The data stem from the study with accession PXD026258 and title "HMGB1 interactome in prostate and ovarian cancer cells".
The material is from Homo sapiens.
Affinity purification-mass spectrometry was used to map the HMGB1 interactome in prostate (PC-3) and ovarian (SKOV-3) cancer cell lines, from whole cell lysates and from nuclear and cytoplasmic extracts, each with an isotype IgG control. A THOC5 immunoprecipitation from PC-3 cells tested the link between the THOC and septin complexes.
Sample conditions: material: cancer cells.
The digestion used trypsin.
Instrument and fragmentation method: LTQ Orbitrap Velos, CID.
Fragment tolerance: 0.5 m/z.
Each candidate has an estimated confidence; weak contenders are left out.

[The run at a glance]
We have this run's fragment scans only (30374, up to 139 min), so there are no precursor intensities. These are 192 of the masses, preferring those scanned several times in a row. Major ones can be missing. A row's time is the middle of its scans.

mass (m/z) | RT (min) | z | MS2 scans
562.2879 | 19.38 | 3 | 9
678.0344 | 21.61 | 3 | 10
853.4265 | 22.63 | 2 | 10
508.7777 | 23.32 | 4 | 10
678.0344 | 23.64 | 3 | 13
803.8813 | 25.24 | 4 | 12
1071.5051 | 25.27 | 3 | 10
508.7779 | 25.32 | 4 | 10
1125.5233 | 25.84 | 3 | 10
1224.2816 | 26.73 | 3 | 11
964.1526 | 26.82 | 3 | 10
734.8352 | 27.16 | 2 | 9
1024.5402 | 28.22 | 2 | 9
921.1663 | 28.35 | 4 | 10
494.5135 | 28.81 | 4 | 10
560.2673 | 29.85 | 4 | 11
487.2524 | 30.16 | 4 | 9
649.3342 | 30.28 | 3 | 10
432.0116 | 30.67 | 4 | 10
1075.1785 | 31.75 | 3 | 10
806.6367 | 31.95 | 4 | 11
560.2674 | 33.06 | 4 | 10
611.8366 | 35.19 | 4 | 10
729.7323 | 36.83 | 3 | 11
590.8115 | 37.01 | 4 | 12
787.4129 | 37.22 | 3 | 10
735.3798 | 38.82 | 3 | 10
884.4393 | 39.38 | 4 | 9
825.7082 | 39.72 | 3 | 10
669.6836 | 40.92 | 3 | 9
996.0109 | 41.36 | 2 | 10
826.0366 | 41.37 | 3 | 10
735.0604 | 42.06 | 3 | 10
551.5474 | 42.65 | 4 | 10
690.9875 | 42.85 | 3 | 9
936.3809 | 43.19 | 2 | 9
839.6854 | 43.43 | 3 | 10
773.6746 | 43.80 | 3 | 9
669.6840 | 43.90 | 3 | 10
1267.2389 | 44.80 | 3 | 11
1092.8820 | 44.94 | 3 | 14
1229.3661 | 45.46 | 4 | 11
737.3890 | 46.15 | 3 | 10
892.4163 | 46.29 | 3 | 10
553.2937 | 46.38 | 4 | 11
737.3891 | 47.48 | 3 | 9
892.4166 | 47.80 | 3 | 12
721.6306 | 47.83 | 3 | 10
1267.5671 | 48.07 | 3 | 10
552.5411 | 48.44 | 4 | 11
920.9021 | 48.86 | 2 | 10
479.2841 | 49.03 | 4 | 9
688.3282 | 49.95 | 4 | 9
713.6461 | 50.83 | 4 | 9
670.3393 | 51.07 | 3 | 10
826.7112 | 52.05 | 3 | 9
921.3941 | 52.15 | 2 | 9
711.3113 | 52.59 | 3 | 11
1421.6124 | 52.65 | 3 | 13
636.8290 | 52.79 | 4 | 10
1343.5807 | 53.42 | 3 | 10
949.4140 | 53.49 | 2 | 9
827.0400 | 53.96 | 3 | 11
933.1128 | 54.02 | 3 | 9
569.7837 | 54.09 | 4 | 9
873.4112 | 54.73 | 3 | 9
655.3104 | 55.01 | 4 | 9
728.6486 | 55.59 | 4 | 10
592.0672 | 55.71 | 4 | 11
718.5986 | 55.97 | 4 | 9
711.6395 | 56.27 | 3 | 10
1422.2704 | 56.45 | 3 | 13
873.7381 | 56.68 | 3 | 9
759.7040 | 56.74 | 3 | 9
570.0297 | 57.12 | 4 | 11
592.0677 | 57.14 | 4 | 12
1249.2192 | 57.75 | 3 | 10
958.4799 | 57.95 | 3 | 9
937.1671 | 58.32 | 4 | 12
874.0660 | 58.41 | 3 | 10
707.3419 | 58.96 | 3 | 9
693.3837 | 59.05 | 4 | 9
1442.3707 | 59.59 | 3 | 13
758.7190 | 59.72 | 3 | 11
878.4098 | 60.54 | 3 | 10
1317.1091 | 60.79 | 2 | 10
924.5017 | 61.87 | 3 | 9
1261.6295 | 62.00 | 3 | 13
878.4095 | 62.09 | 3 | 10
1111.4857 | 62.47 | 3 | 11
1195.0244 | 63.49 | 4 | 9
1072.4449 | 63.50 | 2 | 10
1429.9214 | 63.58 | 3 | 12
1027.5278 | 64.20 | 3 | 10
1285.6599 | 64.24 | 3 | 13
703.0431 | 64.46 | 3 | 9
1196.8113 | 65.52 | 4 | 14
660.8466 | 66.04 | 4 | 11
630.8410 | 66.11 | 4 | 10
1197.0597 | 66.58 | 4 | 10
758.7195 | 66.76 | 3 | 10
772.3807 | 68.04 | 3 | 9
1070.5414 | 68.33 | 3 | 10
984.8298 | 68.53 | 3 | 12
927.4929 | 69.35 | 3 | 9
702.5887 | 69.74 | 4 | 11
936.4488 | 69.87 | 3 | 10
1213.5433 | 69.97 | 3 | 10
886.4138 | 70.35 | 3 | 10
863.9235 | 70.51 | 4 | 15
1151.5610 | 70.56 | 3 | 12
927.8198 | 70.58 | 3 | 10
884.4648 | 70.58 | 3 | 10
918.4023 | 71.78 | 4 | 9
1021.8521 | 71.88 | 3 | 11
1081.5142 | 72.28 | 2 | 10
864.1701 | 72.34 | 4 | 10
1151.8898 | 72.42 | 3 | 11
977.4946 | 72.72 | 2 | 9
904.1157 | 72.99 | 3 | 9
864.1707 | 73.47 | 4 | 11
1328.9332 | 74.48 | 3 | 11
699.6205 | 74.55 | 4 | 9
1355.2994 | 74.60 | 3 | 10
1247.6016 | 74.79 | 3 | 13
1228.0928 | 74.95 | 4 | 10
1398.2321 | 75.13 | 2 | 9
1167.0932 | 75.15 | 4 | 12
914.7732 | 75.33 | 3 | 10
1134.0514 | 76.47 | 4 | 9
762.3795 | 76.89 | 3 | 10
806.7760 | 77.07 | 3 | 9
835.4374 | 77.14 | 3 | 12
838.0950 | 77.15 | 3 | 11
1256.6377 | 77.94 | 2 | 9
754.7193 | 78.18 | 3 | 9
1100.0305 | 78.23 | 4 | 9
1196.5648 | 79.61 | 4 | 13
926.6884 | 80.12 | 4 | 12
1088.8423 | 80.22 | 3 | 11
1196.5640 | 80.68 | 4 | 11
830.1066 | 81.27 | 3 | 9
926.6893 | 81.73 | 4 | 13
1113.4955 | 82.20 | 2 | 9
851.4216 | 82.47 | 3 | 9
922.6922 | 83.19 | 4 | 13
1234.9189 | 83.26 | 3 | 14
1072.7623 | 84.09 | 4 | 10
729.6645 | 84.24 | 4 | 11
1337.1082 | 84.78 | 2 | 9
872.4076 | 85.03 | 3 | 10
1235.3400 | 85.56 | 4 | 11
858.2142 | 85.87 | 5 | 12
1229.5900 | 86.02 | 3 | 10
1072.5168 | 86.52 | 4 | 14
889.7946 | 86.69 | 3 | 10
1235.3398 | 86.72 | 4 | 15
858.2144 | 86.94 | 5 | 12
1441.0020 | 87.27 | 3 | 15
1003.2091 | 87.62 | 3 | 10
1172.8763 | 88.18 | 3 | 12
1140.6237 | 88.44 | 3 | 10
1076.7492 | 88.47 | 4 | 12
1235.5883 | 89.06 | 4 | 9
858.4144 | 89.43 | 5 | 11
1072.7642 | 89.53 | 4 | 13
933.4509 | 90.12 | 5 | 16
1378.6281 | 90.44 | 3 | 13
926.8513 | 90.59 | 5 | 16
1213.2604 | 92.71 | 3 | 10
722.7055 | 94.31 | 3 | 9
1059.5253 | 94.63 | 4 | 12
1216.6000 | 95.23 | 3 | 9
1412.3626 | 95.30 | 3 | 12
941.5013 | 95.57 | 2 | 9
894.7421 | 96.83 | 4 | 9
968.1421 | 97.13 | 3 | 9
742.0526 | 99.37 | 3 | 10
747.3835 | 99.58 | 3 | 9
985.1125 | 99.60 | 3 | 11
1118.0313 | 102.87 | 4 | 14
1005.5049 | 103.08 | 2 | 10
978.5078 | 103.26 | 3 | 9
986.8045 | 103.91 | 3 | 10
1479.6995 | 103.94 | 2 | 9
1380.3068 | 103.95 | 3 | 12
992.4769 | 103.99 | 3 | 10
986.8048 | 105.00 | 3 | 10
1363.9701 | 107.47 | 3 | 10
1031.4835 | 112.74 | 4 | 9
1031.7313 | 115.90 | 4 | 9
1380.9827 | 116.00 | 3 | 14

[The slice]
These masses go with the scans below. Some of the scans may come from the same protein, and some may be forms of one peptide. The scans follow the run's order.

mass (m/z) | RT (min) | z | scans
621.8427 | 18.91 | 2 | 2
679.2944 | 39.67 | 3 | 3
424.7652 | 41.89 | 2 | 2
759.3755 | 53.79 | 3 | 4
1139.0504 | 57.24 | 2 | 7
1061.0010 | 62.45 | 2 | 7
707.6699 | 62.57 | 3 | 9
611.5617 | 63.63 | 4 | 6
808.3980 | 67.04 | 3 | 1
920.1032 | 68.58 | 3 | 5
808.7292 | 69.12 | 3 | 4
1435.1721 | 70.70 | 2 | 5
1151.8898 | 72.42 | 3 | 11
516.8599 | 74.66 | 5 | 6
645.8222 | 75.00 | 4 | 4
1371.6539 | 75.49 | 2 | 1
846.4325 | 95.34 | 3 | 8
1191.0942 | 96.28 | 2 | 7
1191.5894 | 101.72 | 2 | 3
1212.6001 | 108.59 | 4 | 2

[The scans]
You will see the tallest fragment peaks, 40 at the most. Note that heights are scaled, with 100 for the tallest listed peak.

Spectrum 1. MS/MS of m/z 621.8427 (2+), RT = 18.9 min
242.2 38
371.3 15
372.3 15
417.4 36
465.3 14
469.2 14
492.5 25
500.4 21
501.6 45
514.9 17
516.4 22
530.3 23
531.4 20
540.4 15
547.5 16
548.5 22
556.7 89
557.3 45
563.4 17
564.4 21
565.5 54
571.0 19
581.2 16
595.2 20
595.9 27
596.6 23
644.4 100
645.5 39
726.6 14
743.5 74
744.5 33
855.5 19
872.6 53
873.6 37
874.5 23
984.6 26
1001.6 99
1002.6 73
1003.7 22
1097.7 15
Proposed peptide: LQEEVNINRK
Certainty: 0.99
Peaks accounted for:
* 644.4 = y5
* 1001.6 = y8
* 743.5 = y6
* 1002.6 = y8 13C
* 565.5 = y9^2+
* 872.6 = y7
* 501.6 = y8^2+
* 645.5 = y5 13C
* 242.2 = b2
* 873.6 = y7 13C
* 417.4 = y3
* 744.5 = y6 13C
* 984.6 = y8-17
* 492.5 = y8-18^2+
* 530.3 = y4
* 500.4 = b4
* 855.5 = y7-17
* 372.3 = y6^2+
* 371.3 = b3
* 726.6 = y6-17

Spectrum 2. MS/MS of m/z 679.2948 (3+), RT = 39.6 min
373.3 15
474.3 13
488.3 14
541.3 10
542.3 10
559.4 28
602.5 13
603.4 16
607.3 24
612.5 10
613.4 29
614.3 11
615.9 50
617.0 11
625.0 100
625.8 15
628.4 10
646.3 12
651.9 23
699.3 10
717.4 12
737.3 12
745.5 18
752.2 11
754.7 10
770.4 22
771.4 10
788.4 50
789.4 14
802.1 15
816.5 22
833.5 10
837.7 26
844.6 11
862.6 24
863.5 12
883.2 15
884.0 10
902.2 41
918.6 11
Proposed peptide: SQEATEAAPSCVGDMADTPR
Certainty: 0.90
Peaks accounted for:
* 625.0 = y12^2+
* 788.4 = b8
* 615.9 = y12-18^2+ or b13^2+
* 902.2 = y18-18^2+
* 559.4 = y5
* 862.6 = y8
* 770.4 = b8-18
* 373.3 = y3
* 883.2 = b18^2+
* 488.3 = y4
* 789.4 = b8 13C
* 717.4 = b7
* 646.3 = b6
* 863.5 = y8 13C
* 628.4 = b6-18
* 541.3 = y5-18

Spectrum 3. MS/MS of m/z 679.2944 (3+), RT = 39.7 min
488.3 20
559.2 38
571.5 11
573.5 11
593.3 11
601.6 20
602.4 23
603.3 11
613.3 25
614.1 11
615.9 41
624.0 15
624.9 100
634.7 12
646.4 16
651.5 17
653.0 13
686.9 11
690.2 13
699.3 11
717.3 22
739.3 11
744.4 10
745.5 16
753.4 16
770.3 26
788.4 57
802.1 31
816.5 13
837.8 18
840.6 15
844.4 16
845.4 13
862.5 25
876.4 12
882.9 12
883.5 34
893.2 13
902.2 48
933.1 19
Same precursor as scan 2 and at about the same time. The peaks in common include that scan's b6, b7, b8, b18^2+, y4, y5, y8 and y12^2+.
Proposed peptide: SQEATEAAPSCVGDMADTPR
Certainty: 0.90
Peaks accounted for:
* 624.9 = y12^2+
* 788.4 = b8
* 559.2 = y5
* 770.3 = b8-18
* 862.5 = y8
* 717.3 = b7
* 488.3 = y4
* 844.4 = y8-18
* 646.4 = b6
* 882.9 = b18^2+
* 739.3 = b15^2+
* 699.3 = b7-18

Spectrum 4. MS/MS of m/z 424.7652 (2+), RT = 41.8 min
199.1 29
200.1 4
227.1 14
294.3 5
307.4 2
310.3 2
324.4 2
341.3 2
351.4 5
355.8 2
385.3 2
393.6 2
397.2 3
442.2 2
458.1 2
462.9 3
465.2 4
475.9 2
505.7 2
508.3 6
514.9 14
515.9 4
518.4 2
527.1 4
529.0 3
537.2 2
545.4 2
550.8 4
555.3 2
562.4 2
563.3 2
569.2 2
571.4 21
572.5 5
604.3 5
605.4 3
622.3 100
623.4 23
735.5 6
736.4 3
Proposed peptide: LINTLFK
Certainty: 0.99
Peaks accounted for:
* 622.3 = y5
* 199.1 = a2
* 623.4 = y5 13C
* 227.1 = b2
* 508.3 = y4
* 735.5 = y6
* 294.3 = y2
* 604.3 = y5-18
* 736.4 = y6 13C
* 555.3 = b5
* 442.2 = b4

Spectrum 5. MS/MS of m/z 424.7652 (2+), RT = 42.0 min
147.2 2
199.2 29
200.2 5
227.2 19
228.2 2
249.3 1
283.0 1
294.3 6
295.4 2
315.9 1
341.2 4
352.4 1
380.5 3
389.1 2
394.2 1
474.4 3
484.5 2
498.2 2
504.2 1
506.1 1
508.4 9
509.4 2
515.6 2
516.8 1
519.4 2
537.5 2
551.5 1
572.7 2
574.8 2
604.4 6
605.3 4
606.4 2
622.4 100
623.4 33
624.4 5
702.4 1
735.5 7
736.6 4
Same precursor as scan 4 and at about the same time. Shared peaks include scan 4's b2, y2, y4, y5 and y6.
Proposed peptide: LINTLFK
Certainty: 0.99
Peaks accounted for:
* 622.4 = y5
* 623.4 = y5 13C
* 199.2 = a2
* 227.2 = b2
* 508.4 = y4
* 735.5 = y6
* 604.4 = y5-18
* 294.3 = y2
* 341.2 = b3
* 509.4 = y4 13C

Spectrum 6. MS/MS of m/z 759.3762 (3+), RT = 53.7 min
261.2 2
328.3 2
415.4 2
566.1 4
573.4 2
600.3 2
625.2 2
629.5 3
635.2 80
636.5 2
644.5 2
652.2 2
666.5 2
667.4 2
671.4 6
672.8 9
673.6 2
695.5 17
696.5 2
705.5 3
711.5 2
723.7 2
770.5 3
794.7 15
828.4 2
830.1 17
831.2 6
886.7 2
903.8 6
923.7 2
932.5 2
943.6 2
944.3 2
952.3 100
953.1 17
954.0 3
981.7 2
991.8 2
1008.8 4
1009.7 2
Proposed peptide: EMIPFAVVGSDHEYQVNGKR
Certainty: 0.90
Peaks accounted for:
* 952.3 = y17^2+
* 635.2 = y17^3+
* 695.5 = y12^2+
* 830.1 = y15^2+
* 794.7 = y14^2+
* 672.8 = y18^3+
* 903.8 = y16^2+
* 671.4 = b6-18
* 1008.8 = y18^2+
* 566.1 = y9^2+
* 770.5 = b7-18
* 600.3 = b5-18

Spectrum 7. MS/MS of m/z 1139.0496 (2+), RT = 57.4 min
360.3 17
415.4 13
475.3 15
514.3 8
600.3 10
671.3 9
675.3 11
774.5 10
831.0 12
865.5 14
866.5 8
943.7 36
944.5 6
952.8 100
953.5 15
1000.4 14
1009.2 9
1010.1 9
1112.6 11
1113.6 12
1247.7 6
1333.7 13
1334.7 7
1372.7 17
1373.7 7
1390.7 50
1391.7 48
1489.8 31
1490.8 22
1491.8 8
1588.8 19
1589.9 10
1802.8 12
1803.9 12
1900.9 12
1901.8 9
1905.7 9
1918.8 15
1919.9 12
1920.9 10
Proposed peptide: EMIPFAVVGSDHEYQVN[Deamidated]GKR
Certainty: 0.85
Alternative assignments: another sequence or form, 0.15
Peaks accounted for:
* 952.8 = y17^2+
* 1390.7 = y12
* 1391.7 = y12 13C
* 943.7 = y17-18^2+
* 1489.8 = y13
* 1490.8 = y13 13C
* 1588.8 = y14
* 360.3 = y3
* 1372.7 = y12-18
* 475.3 = y4
* 865.5 = y7
* 1333.7 = y11
* 1802.8 = b16
* 1113.6 = y9-18
* 1803.9 = b16 13C
* 1900.9 = b17-17
* 1589.9 = y14 13C
* 600.3 = b5-18
* 671.3 = b6-18
* 1009.2 = y18^2+
* 1901.8 = b17-17 13C
* 866.5 = y7 13C
* 1334.7 = y11 13C
* 944.5 = b9

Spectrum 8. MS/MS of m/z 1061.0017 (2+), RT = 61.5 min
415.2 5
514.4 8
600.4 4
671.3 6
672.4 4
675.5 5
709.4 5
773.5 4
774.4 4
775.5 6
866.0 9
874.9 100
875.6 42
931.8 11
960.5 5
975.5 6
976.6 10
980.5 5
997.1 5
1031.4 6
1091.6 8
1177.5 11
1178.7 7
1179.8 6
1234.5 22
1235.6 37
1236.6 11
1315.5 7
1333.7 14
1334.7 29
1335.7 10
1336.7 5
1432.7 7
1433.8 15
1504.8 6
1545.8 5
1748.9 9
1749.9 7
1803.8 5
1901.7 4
Compared with scan 7, this peptide measures about 156.10 Da lighter. Shifted by that mass: that scan's y7 to 709.4 (y6 here), y11 to 1177.5 (y10 here), y12 to 1234.5 (y11 here), y13 to 1333.7 (y12 here), y14 to 1432.7 (y13 here).
Proposed peptide: EMIPFAVVGSDHEYQVN[Deamidated]GK
Certainty: 0.55
Alternative assignments: EMIPFAVVGSDHEYQ[Deamidated]VNGK, 0.30
Fragments explained for the first candidate:
* 874.9 = y16^2+
* 1234.5 = y11
* 1333.7 = y12
* 1177.5 = y10
* 1432.7 = y13
* 1178.7 = y10 13C
* 1315.5 = y12-18
* 975.5 = y8
* 671.3 = b6-18
* 709.4 = y6
* 600.4 = b5-18

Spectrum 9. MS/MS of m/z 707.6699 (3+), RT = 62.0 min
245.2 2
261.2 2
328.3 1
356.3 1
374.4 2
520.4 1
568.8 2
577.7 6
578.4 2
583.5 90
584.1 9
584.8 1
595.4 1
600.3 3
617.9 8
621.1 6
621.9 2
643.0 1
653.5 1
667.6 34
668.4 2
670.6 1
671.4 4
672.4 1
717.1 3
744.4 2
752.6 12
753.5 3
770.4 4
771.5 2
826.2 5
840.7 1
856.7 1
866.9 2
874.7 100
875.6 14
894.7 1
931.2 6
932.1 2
Compared with scan 6, the neutral mass is about 155.12 Da lighter. Shifted by that mass, divided by the ion's charge: that scan's y12^2+ to 617.9 (y11^2+ here), y14^2+ to 717.1 (y13^2+ here), y15^2+ to 752.6 (y14^2+ here), y16^2+ to 826.2 (y15^2+ here), y17^2+ to 874.7 (y16^2+ here).
Proposed peptide: EMIPFAVVGSDHEYQVN[Deamidated]GK
Certainty: 0.75
Alternative assignments: EMIPFAVVGSDHEYQ[Deamidated]VNGK, 0.10; another sequence or form, 0.15
Fragments explained for the first candidate:
* 874.7 = y16^2+
* 583.5 = y16^3+
* 667.6 = y12^2+
* 752.6 = y14^2+
* 617.9 = y11^2+
* 931.2 = y17^2+
* 826.2 = y15^2+
* 770.4 = b7-18
* 671.4 = b6-18
* 717.1 = y13^2+
* 600.3 = b5-18
* 771.5 = b7-18 13C
* 261.2 = b2
* 672.4 = b6-18 13C

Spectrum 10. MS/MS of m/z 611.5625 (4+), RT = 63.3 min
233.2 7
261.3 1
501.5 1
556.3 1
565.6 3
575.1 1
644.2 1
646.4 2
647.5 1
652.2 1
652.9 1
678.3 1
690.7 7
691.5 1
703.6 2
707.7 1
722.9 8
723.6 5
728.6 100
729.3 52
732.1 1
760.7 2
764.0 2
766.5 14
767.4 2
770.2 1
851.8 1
Proposed peptide: FINDQYEKYLQEEVNINRK
Certainty: 0.99
Peaks accounted for:
* 728.6 = y17^3+
* 766.5 = b18^3+ or y18^3+
* 233.2 = a2
* 690.7 = y16^3+
* 565.6 = y9^2+

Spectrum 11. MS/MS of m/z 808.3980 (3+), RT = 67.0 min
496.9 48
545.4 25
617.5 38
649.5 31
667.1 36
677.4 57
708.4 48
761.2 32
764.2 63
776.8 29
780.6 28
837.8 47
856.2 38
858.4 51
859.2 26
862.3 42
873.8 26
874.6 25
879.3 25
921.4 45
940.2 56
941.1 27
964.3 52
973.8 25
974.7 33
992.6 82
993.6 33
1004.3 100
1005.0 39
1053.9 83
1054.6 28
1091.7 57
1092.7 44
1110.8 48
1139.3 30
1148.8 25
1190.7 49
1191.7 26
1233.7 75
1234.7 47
Proposed peptide: FREMIPFAVVGSDHEYQVNGK
Certainty: 0.99
Peaks accounted for:
* 1004.3 = b17^2+
* 1053.9 = b18^2+
* 992.6 = b8
* 1233.7 = y11
* 1091.7 = b9
* 677.4 = b5
* 940.2 = b16^2+
* 858.4 = b15^2+
* 1190.7 = b10
* 708.4 = y6
* 1110.8 = b19^2+
* 496.9 = b8^2+
* 1234.7 = y11 13C
* 921.4 = b7
* 1092.7 = b9 13C
* 617.5 = y11^2+
* 667.1 = y12^2+
* 993.6 = b8 13C
* 974.7 = y8
* 1139.3 = b20^2+
* 873.8 = y16^2+
* 1191.7 = b10 13C
* 545.4 = y5

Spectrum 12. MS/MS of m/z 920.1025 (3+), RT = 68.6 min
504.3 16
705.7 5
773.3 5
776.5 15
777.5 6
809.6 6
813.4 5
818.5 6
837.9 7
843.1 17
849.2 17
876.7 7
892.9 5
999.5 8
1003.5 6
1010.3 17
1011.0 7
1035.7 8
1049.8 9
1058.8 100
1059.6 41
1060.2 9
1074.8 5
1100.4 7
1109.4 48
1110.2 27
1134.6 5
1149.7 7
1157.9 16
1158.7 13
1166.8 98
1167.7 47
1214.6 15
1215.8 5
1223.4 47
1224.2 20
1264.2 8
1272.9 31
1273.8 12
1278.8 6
Proposed peptide: LTVIDTPGFGDHINNENCWQPIM[+15.9949]K
Certainty: 0.90
Peaks accounted for:
* 1058.8 = y18^2+
* 1166.8 = y20^2+
* 1109.4 = y19^2+
* 1223.4 = y21^2+
* 1272.9 = y22^2+
* 843.1 = y22-18^3+ or y22-17^3+
* 1010.3 = y17^2+
* 504.3 = y4
* 1157.9 = y20-18^2+ or y20-17^2+
* 1049.8 = y18-18^2+ or y18-17^2+
* 1035.7 = y8
* 818.5 = y6
* 1278.8 = y10

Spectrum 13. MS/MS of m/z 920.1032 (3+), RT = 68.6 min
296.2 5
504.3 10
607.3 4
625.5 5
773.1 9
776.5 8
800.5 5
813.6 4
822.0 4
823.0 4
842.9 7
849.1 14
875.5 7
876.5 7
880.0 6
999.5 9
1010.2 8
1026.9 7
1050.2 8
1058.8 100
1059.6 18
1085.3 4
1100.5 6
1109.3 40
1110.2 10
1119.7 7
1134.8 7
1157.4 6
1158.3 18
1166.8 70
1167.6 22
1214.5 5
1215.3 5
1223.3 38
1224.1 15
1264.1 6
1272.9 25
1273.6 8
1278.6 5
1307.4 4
Same precursor as scan 12 and at about the same time. Recurring here: scan 12's y4, y10, y17^2+, y18^2+, y19^2+, y20^2+, y21^2+ and y22^2+.
Proposed peptide: LTVIDTPGFGDHINNENCWQPIM[+15.9949]K
Certainty: 0.90
Peaks accounted for:
* 1058.8 = y18^2+
* 1166.8 = y20^2+
* 1109.3 = y19^2+
* 1223.3 = y21^2+
* 1272.9 = y22^2+
* 849.1 = y22^3+
* 504.3 = y4
* 1010.2 = y17^2+
* 625.5 = b6-18
* 296.2 = b3-18
* 1278.6 = y10
* 800.5 = y6-18
* 822.0 = y13^2+

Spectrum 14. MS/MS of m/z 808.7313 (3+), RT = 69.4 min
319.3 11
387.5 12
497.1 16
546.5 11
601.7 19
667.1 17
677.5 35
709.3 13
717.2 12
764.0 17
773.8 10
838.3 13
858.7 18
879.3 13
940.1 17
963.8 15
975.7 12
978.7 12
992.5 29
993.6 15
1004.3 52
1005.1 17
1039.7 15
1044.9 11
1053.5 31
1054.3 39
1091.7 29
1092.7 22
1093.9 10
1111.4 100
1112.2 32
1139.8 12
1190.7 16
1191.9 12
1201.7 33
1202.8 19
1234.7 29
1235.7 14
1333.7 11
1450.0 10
Against scan 11, the neutral mass is about 1.00 Da heavier. Shared peaks include that scan's b8, b8^2+, b9, b10, b15^2+, b16^2+, b17^2+ and b18^2+.
Proposed peptide: FREMIPFAVVGSDHEYQVN[Deamidated]GK
Certainty: 0.85
Alternative assignments: another sequence or form, 0.15
Peaks accounted for:
* 1111.4 = b19^2+
* 1004.3 = b17^2+
* 677.5 = b5
* 1053.5 = b18^2+
* 1091.7 = b9
* 1234.7 = y11
* 992.5 = b8
* 1092.7 = b9 13C
* 858.7 = b15^2+
* 940.1 = b16^2+
* 1190.7 = b10
* 497.1 = b8^2+
* 993.6 = b8 13C
* 1235.7 = y11 13C
* 838.3 = y7
* 709.3 = y6
* 1191.9 = b10 13C
* 975.7 = y8 or b8-17
* 1139.8 = b20^2+
* 717.2 = y13^2+
* 1044.9 = b18-18^2+
* 546.5 = y5 or b9^2+
* 319.3 = y3
* 1333.7 = y12
* 1450.0 = b13

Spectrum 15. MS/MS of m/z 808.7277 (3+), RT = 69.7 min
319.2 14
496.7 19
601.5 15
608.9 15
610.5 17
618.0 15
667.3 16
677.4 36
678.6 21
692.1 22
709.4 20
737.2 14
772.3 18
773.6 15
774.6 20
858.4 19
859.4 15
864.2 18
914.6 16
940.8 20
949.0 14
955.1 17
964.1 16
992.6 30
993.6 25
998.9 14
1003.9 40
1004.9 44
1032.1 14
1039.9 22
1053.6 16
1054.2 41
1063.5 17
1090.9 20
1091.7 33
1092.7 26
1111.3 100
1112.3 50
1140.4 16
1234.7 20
Same precursor as scan 14 and at about the same time. Shared peaks include that scan's b9, b15^2+, b17^2+, b18^2+, b19^2+, y3, y6 and y11.
Proposed peptide: FREMIPFAVVGSDHEYQVN[Deamidated]GK
Certainty: 0.98
Peaks accounted for:
* 1111.3 = b19^2+
* 1003.9 = b17^2+
* 677.4 = b5
* 1091.7 = b9
* 992.6 = b8
* 1092.7 = b9 13C
* 678.6 = b5 13C
* 1234.7 = y11
* 709.4 = y6
* 774.6 = b6
* 858.4 = b15^2+
* 1053.6 = b18^2+
* 608.9 = y11-18^2+
* 618.0 = y11^2+
* 319.2 = y3

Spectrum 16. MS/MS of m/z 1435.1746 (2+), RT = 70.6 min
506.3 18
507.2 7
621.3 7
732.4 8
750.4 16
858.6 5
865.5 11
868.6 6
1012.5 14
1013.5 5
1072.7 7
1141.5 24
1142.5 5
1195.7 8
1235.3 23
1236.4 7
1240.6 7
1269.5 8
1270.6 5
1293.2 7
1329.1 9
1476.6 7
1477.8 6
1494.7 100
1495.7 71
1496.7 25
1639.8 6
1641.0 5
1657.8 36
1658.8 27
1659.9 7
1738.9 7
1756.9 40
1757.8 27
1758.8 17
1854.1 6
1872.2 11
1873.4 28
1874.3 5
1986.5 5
Proposed peptide: ITADLLSNGIDVYPQKEFDEDSEDR
Certainty: 0.99
Peaks accounted for:
* 1494.7 = y12
* 1495.7 = y12 13C
* 1756.9 = y14
* 1657.8 = y13
* 1757.8 = y14 13C
* 1658.8 = y13 13C
* 1141.5 = y9
* 1235.3 = y21^2+
* 506.3 = y4
* 750.4 = y6
* 1012.5 = y8
* 865.5 = y7
* 1195.7 = b12-17
* 732.4 = y6-18
* 1269.5 = y10
* 1476.6 = y12-18
* 507.2 = y4 13C
* 1738.9 = y14-18
* 621.3 = y5
* 1639.8 = y13-18
* 868.6 = b9-17
* 1477.8 = y12-18 13C
* 1013.5 = y8 13C
* 1641.0 = y13-18 13C
* 1142.5 = y9 13C
* 1270.6 = y10 13C

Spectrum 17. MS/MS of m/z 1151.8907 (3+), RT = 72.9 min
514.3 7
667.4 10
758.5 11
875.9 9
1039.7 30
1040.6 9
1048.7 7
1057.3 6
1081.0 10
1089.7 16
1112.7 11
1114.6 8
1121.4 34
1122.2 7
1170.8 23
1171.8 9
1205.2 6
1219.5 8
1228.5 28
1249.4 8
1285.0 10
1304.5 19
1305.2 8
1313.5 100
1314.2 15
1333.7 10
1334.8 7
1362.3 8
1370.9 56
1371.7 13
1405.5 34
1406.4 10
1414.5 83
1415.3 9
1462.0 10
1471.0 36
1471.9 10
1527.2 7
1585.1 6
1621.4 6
Proposed peptide: ITADLLSN[Deamidated]GIDVYPQKEFDEDSEDRLVNEK
Certainty: 0.30
Alternative assignments: ITADLLSNGIDVYPQ[Deamidated]KEFDEDSEDRLVNEK, 0.20; another sequence or form, 0.50
Fragments explained for the first candidate:
* 1313.5 = y22^2+
* 1414.5 = y24^2+
* 1370.9 = y23^2+
* 1471.0 = y25^2+
* 1405.5 = y24-18^2+
* 1121.4 = y18^2+
* 1039.7 = y17^2+
* 1228.5 = y20^2+
* 1170.8 = y19^2+
* 1089.7 = y9
* 758.5 = y6
* 1333.7 = y11
* 667.4 = y11^2+
* 1462.0 = y25-18^2+
* 1285.0 = y21^2+
* 875.9 = y22^3+
* 1114.6 = b11
* 514.3 = b5
* 1527.2 = y26^2+
* 1334.8 = y11 13C
* 1057.3 = y27^3+
* 1585.1 = y27^2+

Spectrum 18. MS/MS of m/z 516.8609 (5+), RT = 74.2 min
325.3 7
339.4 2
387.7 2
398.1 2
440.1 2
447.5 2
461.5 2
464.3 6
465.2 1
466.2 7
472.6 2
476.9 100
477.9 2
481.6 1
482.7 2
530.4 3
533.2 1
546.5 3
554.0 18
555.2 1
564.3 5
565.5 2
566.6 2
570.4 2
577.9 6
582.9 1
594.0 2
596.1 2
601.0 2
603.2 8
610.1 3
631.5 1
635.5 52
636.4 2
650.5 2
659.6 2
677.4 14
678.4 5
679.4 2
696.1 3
Proposed peptide: FREMIPFAVVGSDHEYQVNGKR selected as M+1
Certainty: 0.20
Alternative assignments: FREMIPFAVVGSDHEYQVN[Deamidated]GKR, 0.10; another sequence or form, 0.70
Fragments explained for the first candidate:
* 554.0 = y15^3+
* 677.4 = b5
* 678.4 = b5 13C
* 564.3 = b4

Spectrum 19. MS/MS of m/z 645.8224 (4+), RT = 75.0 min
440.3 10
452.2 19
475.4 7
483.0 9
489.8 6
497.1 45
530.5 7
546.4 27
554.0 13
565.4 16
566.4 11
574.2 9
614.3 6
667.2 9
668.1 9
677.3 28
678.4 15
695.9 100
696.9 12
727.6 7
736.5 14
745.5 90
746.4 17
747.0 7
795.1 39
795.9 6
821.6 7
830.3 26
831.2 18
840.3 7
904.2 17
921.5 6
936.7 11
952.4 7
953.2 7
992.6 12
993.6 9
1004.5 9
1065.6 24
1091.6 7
Against scan 14, this peptide measures about 156.09 Da heavier. The peaks in common include scan 14's b5, b8, b8^2+ and b9. Shifted by that mass, divided by the ion's charge: scan 14's y3 to 475.4 (y4 here), y13^2+ to 795.1 (y14^2+ here).
Proposed peptide: FREMIPFAVVGSDHEYQVN[Deamidated]GKR
Certainty: 0.90
Peaks accounted for:
* 695.9 = y12^2+
* 745.5 = y13^2+
* 497.1 = b8^2+
* 795.1 = y14^2+
* 677.3 = b5
* 830.3 = y15^2+
* 1065.6 = y19-18^2+
* 904.2 = y16^2+
* 678.4 = b5 13C
* 736.5 = y13-18^2+
* 554.0 = y15^3+
* 992.6 = b8
* 668.1 = b12^2+
* 667.2 = y11^2+ or y18-18^3+
* 993.6 = b8 13C
* 574.2 = y5
* 821.6 = y15-18^2+
* 530.5 = y14^3+
* 475.4 = y4
* 1091.6 = b9
* 952.4 = y17^2+
* 921.5 = b7

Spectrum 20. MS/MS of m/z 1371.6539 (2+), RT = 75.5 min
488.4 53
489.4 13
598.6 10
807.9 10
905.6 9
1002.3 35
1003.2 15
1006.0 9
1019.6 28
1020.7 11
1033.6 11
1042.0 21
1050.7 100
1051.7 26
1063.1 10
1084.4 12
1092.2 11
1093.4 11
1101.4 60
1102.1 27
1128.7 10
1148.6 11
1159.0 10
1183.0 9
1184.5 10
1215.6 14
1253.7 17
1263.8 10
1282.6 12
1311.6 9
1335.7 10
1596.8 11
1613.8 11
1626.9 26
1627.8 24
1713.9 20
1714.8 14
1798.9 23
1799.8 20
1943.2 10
Against scan 12, this peptide measures about 15.99 Da lighter. Shifted by that mass, divided by the ion's charge: scan 12's y4 to 488.4, y8 to 1019.6, y17^2+ to 1002.3, y18^2+ to 1050.7, y19^2+ to 1101.4.
Proposed peptide: LTVIDTPGFGDHINNENCWQPIMK
Certainty: 0.90
Peaks accounted for:
* 1050.7 = y18^2+
* 1101.4 = y19^2+
* 488.4 = y4
* 1002.3 = y17^2+
* 1019.6 = y8
* 1626.9 = y13
* 1627.8 = y13 13C
* 1798.9 = y15
* 1799.8 = y15 13C
* 1253.7 = b12
* 489.4 = y4 13C
* 1148.6 = y9
* 1020.7 = y8 13C
* 1092.2 = y19-18^2+
* 905.6 = y7

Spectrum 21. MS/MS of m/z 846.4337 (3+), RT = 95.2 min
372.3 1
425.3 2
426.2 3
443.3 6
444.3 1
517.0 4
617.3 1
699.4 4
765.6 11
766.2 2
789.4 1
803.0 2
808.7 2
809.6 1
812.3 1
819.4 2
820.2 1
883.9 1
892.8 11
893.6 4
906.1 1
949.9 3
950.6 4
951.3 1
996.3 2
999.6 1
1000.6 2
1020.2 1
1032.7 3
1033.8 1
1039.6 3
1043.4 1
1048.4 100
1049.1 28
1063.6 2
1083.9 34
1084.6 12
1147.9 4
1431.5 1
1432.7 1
Proposed peptide: NEKAPVDFGYVGIDSILEQMRR
Certainty: 0.90
Peaks accounted for:
* 1048.4 = y18^2+
* 1083.9 = y19^2+
* 892.8 = y15^2+
* 765.6 = y20^3+
* 443.3 = b4
* 699.4 = y18^3+
* 517.0 = y8^2+
* 426.2 = b4-17
* 949.9 = y16^2+
* 1032.7 = y8
* 1033.8 = y8 13C

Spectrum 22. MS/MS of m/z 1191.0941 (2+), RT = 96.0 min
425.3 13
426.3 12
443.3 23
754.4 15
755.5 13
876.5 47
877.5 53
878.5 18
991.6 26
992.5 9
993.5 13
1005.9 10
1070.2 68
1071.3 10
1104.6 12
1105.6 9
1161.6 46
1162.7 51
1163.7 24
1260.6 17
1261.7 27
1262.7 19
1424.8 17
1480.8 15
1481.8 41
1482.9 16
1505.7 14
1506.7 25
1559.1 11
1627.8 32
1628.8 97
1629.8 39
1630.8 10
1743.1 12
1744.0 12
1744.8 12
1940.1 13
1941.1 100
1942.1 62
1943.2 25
Relative to scan 21, the neutral mass is about 156.11 Da lighter. Recurring here: that scan's b4. Shifted by that mass, divided by the ion's charge: that scan's y8 to 876.5 (y7 here), y19^2+ to 1005.9 (y18^2+ here).
Proposed peptide: NEKAPVDFGYVGIDSILEQMR
Certainty: 0.99
Peaks accounted for:
* 876.5 = y7
* 1161.6 = y10
* 1627.8 = y14
* 991.6 = y8
* 443.3 = b4
* 1260.6 = b12-17 or y11
* 1480.8 = y13
* 754.4 = b7
* 1505.7 = b14
* 425.3 = b4-18
* 1743.1 = y15
* 1104.6 = y9
* 1744.0 = y15 13C
* 1005.9 = y18^2+
* 1105.6 = y9 13C
* 992.5 = y8 13C

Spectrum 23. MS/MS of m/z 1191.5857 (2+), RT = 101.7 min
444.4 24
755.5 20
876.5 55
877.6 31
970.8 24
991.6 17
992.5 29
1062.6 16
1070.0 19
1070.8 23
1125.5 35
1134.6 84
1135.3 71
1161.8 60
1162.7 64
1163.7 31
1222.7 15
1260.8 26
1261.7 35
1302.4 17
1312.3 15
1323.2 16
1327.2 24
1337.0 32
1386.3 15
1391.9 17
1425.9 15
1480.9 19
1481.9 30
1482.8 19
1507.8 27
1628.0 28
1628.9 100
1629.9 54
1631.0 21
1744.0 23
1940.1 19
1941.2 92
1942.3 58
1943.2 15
Proposed peptide: NEKAPVDFGYVGIDSILEQ[Deamidated]MR
Certainty: 0.25
Alternative assignments: another sequence or form, 0.75
Peaks accounted for:
* 1628.9 = y14
* 1134.6 = y20^2+
* 1162.7 = y10
* 1629.9 = y14 13C
* 1261.7 = y11
* 1163.7 = y10 13C
* 1481.9 = y13
* 992.5 = y8
* 1260.8 = b12-17
* 970.8 = y17^2+
* 1744.0 = y15
* 1070.0 = y19^2+
* 1940.1 = y17
* 1482.8 = y13 13C

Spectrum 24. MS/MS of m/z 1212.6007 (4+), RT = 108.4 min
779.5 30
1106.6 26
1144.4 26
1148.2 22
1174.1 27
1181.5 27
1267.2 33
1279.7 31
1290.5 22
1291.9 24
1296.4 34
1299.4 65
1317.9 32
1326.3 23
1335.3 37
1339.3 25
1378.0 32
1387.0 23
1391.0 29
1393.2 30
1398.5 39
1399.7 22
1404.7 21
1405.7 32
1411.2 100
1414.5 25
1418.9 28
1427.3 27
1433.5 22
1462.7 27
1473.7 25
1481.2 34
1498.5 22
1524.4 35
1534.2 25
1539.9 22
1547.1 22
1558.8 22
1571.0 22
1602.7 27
Proposed peptide: no peptide assigned

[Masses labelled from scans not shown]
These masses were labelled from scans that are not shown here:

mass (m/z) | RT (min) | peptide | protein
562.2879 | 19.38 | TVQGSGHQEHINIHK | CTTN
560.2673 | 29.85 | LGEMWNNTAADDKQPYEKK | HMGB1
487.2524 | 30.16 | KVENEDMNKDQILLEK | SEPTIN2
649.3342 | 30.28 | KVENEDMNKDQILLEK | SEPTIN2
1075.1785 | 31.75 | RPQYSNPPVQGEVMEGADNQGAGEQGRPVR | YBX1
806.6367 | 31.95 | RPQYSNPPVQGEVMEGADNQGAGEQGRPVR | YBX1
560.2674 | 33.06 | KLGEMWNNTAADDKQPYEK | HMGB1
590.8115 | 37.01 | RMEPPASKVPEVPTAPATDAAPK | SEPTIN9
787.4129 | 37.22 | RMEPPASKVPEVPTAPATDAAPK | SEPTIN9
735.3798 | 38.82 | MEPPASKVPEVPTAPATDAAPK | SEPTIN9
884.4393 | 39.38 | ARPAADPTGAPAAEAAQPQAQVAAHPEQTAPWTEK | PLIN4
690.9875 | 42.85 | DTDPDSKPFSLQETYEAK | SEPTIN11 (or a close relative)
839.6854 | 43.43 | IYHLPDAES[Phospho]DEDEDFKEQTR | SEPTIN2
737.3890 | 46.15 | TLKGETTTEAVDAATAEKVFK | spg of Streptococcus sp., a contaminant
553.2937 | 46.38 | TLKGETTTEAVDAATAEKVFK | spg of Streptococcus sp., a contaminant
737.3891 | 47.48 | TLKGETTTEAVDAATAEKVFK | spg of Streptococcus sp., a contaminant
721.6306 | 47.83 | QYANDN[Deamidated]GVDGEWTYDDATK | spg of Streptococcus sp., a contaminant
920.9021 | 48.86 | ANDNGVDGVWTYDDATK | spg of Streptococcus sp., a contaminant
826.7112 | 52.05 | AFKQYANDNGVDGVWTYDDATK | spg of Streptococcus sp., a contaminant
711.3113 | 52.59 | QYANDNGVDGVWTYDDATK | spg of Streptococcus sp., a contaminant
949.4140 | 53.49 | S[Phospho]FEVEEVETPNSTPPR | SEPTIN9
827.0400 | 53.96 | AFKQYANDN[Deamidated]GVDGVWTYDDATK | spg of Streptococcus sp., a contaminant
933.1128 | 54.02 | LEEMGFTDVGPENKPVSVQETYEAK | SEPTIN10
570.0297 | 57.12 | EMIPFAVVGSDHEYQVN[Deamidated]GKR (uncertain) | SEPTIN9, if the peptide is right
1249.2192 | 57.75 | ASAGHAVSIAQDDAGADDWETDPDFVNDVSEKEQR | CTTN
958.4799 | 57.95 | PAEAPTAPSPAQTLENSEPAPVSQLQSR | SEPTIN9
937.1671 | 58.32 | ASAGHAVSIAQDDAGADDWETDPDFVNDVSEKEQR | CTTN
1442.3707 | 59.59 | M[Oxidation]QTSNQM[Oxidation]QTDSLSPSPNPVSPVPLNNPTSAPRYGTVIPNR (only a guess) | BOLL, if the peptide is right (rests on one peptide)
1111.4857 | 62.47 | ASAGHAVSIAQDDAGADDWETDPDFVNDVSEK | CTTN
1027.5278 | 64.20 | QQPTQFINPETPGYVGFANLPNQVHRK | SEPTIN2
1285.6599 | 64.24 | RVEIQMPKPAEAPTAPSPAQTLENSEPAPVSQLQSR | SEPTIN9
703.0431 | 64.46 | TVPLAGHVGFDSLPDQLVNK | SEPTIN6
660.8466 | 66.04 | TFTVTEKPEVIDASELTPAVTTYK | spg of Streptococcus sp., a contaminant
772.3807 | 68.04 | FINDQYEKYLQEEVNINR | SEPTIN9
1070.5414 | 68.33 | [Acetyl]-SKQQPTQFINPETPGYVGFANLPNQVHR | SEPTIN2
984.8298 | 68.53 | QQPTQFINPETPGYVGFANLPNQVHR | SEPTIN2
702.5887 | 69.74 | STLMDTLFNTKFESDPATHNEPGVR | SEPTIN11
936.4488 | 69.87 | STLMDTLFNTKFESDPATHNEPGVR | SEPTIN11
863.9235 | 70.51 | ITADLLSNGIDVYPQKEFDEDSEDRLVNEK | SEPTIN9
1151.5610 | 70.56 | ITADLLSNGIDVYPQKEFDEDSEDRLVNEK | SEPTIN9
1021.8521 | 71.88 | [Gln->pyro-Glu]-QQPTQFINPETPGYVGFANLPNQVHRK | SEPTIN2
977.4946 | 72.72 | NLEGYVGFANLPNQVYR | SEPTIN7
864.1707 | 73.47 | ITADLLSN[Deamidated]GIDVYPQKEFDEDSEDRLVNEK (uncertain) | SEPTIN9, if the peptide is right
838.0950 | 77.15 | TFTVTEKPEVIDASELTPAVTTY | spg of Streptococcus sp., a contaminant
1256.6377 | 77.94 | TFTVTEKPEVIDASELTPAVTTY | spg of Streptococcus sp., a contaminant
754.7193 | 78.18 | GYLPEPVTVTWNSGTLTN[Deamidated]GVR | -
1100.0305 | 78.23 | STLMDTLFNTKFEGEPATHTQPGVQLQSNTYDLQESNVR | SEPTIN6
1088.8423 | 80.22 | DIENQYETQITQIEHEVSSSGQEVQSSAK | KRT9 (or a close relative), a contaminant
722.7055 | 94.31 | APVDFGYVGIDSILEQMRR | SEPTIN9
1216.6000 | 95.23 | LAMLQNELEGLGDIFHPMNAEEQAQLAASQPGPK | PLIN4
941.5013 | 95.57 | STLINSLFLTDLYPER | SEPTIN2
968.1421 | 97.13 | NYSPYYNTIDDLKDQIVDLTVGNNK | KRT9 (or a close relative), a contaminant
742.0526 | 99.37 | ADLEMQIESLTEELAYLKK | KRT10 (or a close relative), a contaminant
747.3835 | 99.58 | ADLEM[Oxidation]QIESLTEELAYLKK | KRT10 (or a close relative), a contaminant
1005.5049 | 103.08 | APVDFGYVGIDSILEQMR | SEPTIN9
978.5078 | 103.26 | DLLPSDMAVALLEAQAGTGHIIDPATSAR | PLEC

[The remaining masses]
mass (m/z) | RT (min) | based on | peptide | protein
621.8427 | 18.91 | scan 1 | LQEEVNINRK | SEPTIN9
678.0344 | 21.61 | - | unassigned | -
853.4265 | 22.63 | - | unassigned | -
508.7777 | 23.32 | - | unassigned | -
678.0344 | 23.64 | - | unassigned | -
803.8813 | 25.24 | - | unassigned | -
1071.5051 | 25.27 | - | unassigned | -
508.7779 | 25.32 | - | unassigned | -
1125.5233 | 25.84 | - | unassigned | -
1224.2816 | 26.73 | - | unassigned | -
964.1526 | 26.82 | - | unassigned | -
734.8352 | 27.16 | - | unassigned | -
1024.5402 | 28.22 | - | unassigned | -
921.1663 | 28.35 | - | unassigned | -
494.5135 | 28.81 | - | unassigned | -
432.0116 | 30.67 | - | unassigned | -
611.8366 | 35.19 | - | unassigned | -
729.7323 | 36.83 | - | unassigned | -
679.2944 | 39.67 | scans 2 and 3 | SQEATEAAPSCVGDMADTPR | SEPTIN9
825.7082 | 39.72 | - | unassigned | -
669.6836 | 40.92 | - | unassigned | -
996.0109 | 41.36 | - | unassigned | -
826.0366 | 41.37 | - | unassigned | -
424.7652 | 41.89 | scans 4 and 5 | LINTLFK | SEPTIN9
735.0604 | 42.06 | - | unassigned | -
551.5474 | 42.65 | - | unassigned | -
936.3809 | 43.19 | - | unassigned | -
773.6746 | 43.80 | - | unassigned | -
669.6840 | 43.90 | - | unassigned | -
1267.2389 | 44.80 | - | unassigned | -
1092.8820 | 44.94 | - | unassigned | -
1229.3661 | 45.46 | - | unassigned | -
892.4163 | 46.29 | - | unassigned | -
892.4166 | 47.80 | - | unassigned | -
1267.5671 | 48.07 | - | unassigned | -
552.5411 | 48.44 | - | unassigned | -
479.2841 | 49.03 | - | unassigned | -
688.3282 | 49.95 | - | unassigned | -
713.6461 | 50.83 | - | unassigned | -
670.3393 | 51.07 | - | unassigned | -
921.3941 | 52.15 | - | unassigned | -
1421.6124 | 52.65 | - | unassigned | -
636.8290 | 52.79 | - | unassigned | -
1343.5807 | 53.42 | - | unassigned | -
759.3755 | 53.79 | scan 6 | EMIPFAVVGSDHEYQVNGKR | SEPTIN9
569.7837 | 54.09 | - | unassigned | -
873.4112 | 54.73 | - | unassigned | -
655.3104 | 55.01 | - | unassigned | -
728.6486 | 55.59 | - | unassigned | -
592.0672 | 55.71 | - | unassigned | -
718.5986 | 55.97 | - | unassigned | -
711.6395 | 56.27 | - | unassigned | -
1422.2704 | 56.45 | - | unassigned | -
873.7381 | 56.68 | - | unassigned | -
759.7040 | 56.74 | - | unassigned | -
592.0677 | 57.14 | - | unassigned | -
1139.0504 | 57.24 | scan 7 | EMIPFAVVGSDHEYQVN[Deamidated]GKR | SEPTIN9
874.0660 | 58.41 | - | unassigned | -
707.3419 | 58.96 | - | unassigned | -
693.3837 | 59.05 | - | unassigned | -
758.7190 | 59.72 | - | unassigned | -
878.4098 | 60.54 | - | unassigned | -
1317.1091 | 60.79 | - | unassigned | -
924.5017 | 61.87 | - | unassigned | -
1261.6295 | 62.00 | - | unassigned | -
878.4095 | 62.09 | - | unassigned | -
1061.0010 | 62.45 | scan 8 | EMIPFAVVGSDHEYQVN[Deamidated]GK (site uncertain) | SEPTIN9
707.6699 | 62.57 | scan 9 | EMIPFAVVGSDHEYQVN[Deamidated]GK (site uncertain) | SEPTIN9
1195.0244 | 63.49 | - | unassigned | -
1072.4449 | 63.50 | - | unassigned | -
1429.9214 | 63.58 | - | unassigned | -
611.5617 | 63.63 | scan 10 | FINDQYEKYLQEEVNINRK | SEPTIN9
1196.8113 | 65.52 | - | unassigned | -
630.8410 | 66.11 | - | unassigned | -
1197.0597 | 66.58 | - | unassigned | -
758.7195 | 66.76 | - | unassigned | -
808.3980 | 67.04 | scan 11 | FREMIPFAVVGSDHEYQVNGK | SEPTIN9
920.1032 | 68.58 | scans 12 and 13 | LTVIDTPGFGDHINNENCWQPIM[+15.9949]K | SEPTIN9
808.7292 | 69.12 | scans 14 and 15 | FREMIPFAVVGSDHEYQVN[Deamidated]GK | SEPTIN9
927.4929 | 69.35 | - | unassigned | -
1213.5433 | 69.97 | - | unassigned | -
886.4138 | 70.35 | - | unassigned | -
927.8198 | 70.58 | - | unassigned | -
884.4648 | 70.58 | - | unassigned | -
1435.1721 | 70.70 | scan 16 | ITADLLSNGIDVYPQKEFDEDSEDR | SEPTIN9
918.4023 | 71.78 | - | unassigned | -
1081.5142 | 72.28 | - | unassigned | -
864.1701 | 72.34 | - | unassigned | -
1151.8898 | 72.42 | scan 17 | ITADLLSN[Deamidated]GIDVYPQKEFDEDSEDRLVNEK (only a guess) | SEPTIN9, if the peptide is right
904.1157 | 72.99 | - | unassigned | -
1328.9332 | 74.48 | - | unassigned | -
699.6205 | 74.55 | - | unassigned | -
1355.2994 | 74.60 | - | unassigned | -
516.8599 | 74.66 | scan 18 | FREMIPFAVVGSDHEYQVNGKR selected as M+1 (only a guess) | SEPTIN9, if the peptide is right
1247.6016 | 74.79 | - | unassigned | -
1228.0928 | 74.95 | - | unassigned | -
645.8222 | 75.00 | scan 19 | FREMIPFAVVGSDHEYQVN[Deamidated]GKR | SEPTIN9
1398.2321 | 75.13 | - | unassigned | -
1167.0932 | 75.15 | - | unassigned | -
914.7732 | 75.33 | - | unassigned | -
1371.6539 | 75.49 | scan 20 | LTVIDTPGFGDHINNENCWQPIMK | SEPTIN9
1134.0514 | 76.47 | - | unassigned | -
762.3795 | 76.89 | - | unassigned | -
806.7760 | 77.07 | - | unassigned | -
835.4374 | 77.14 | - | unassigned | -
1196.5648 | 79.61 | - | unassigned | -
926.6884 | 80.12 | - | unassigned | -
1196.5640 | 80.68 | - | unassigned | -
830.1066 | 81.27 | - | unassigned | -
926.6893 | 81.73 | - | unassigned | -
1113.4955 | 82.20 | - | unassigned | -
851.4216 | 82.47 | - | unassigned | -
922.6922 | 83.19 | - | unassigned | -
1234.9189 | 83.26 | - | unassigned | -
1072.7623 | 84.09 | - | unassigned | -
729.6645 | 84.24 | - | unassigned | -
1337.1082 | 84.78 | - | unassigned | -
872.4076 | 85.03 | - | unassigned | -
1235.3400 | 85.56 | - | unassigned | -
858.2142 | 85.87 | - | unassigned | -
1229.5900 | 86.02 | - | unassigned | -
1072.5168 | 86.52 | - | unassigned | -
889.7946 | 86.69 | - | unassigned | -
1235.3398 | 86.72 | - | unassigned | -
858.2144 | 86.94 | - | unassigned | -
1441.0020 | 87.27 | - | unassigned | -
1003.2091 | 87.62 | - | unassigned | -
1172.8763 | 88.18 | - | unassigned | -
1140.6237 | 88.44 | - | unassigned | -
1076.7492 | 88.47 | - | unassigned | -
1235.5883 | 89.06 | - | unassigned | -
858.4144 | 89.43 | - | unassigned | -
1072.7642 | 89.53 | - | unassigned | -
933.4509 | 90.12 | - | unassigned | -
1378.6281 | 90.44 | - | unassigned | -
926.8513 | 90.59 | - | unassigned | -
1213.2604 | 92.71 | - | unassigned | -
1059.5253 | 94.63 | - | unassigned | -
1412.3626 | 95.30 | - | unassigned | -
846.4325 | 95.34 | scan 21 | NEKAPVDFGYVGIDSILEQMRR | SEPTIN9
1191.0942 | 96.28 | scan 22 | NEKAPVDFGYVGIDSILEQMR | SEPTIN9
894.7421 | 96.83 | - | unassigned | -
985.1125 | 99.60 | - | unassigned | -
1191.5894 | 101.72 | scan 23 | NEKAPVDFGYVGIDSILEQ[Deamidated]MR (only a guess) | SEPTIN9, if the peptide is right
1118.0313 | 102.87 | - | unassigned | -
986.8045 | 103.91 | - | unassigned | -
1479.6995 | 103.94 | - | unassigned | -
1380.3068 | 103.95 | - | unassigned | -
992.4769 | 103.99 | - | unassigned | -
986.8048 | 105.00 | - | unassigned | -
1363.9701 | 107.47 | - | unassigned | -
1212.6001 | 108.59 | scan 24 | unassigned | -
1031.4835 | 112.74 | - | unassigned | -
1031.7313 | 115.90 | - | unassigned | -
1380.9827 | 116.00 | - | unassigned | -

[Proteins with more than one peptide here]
- Scans 1, 2, 3, 4, 5, 6, 7, 8, 9, 10, 11, 12, 13, 14, 15, 16, 19, 20, 21 and 22: 12 peptides of Septin-9 (SEPTIN9, Q9UHD8). These scans cover residues 238-257, 269-290, 314-320, 358-400, 461-485 and 491-512 of its 586 residues. Scans 17, 18 and 23 may belong here too.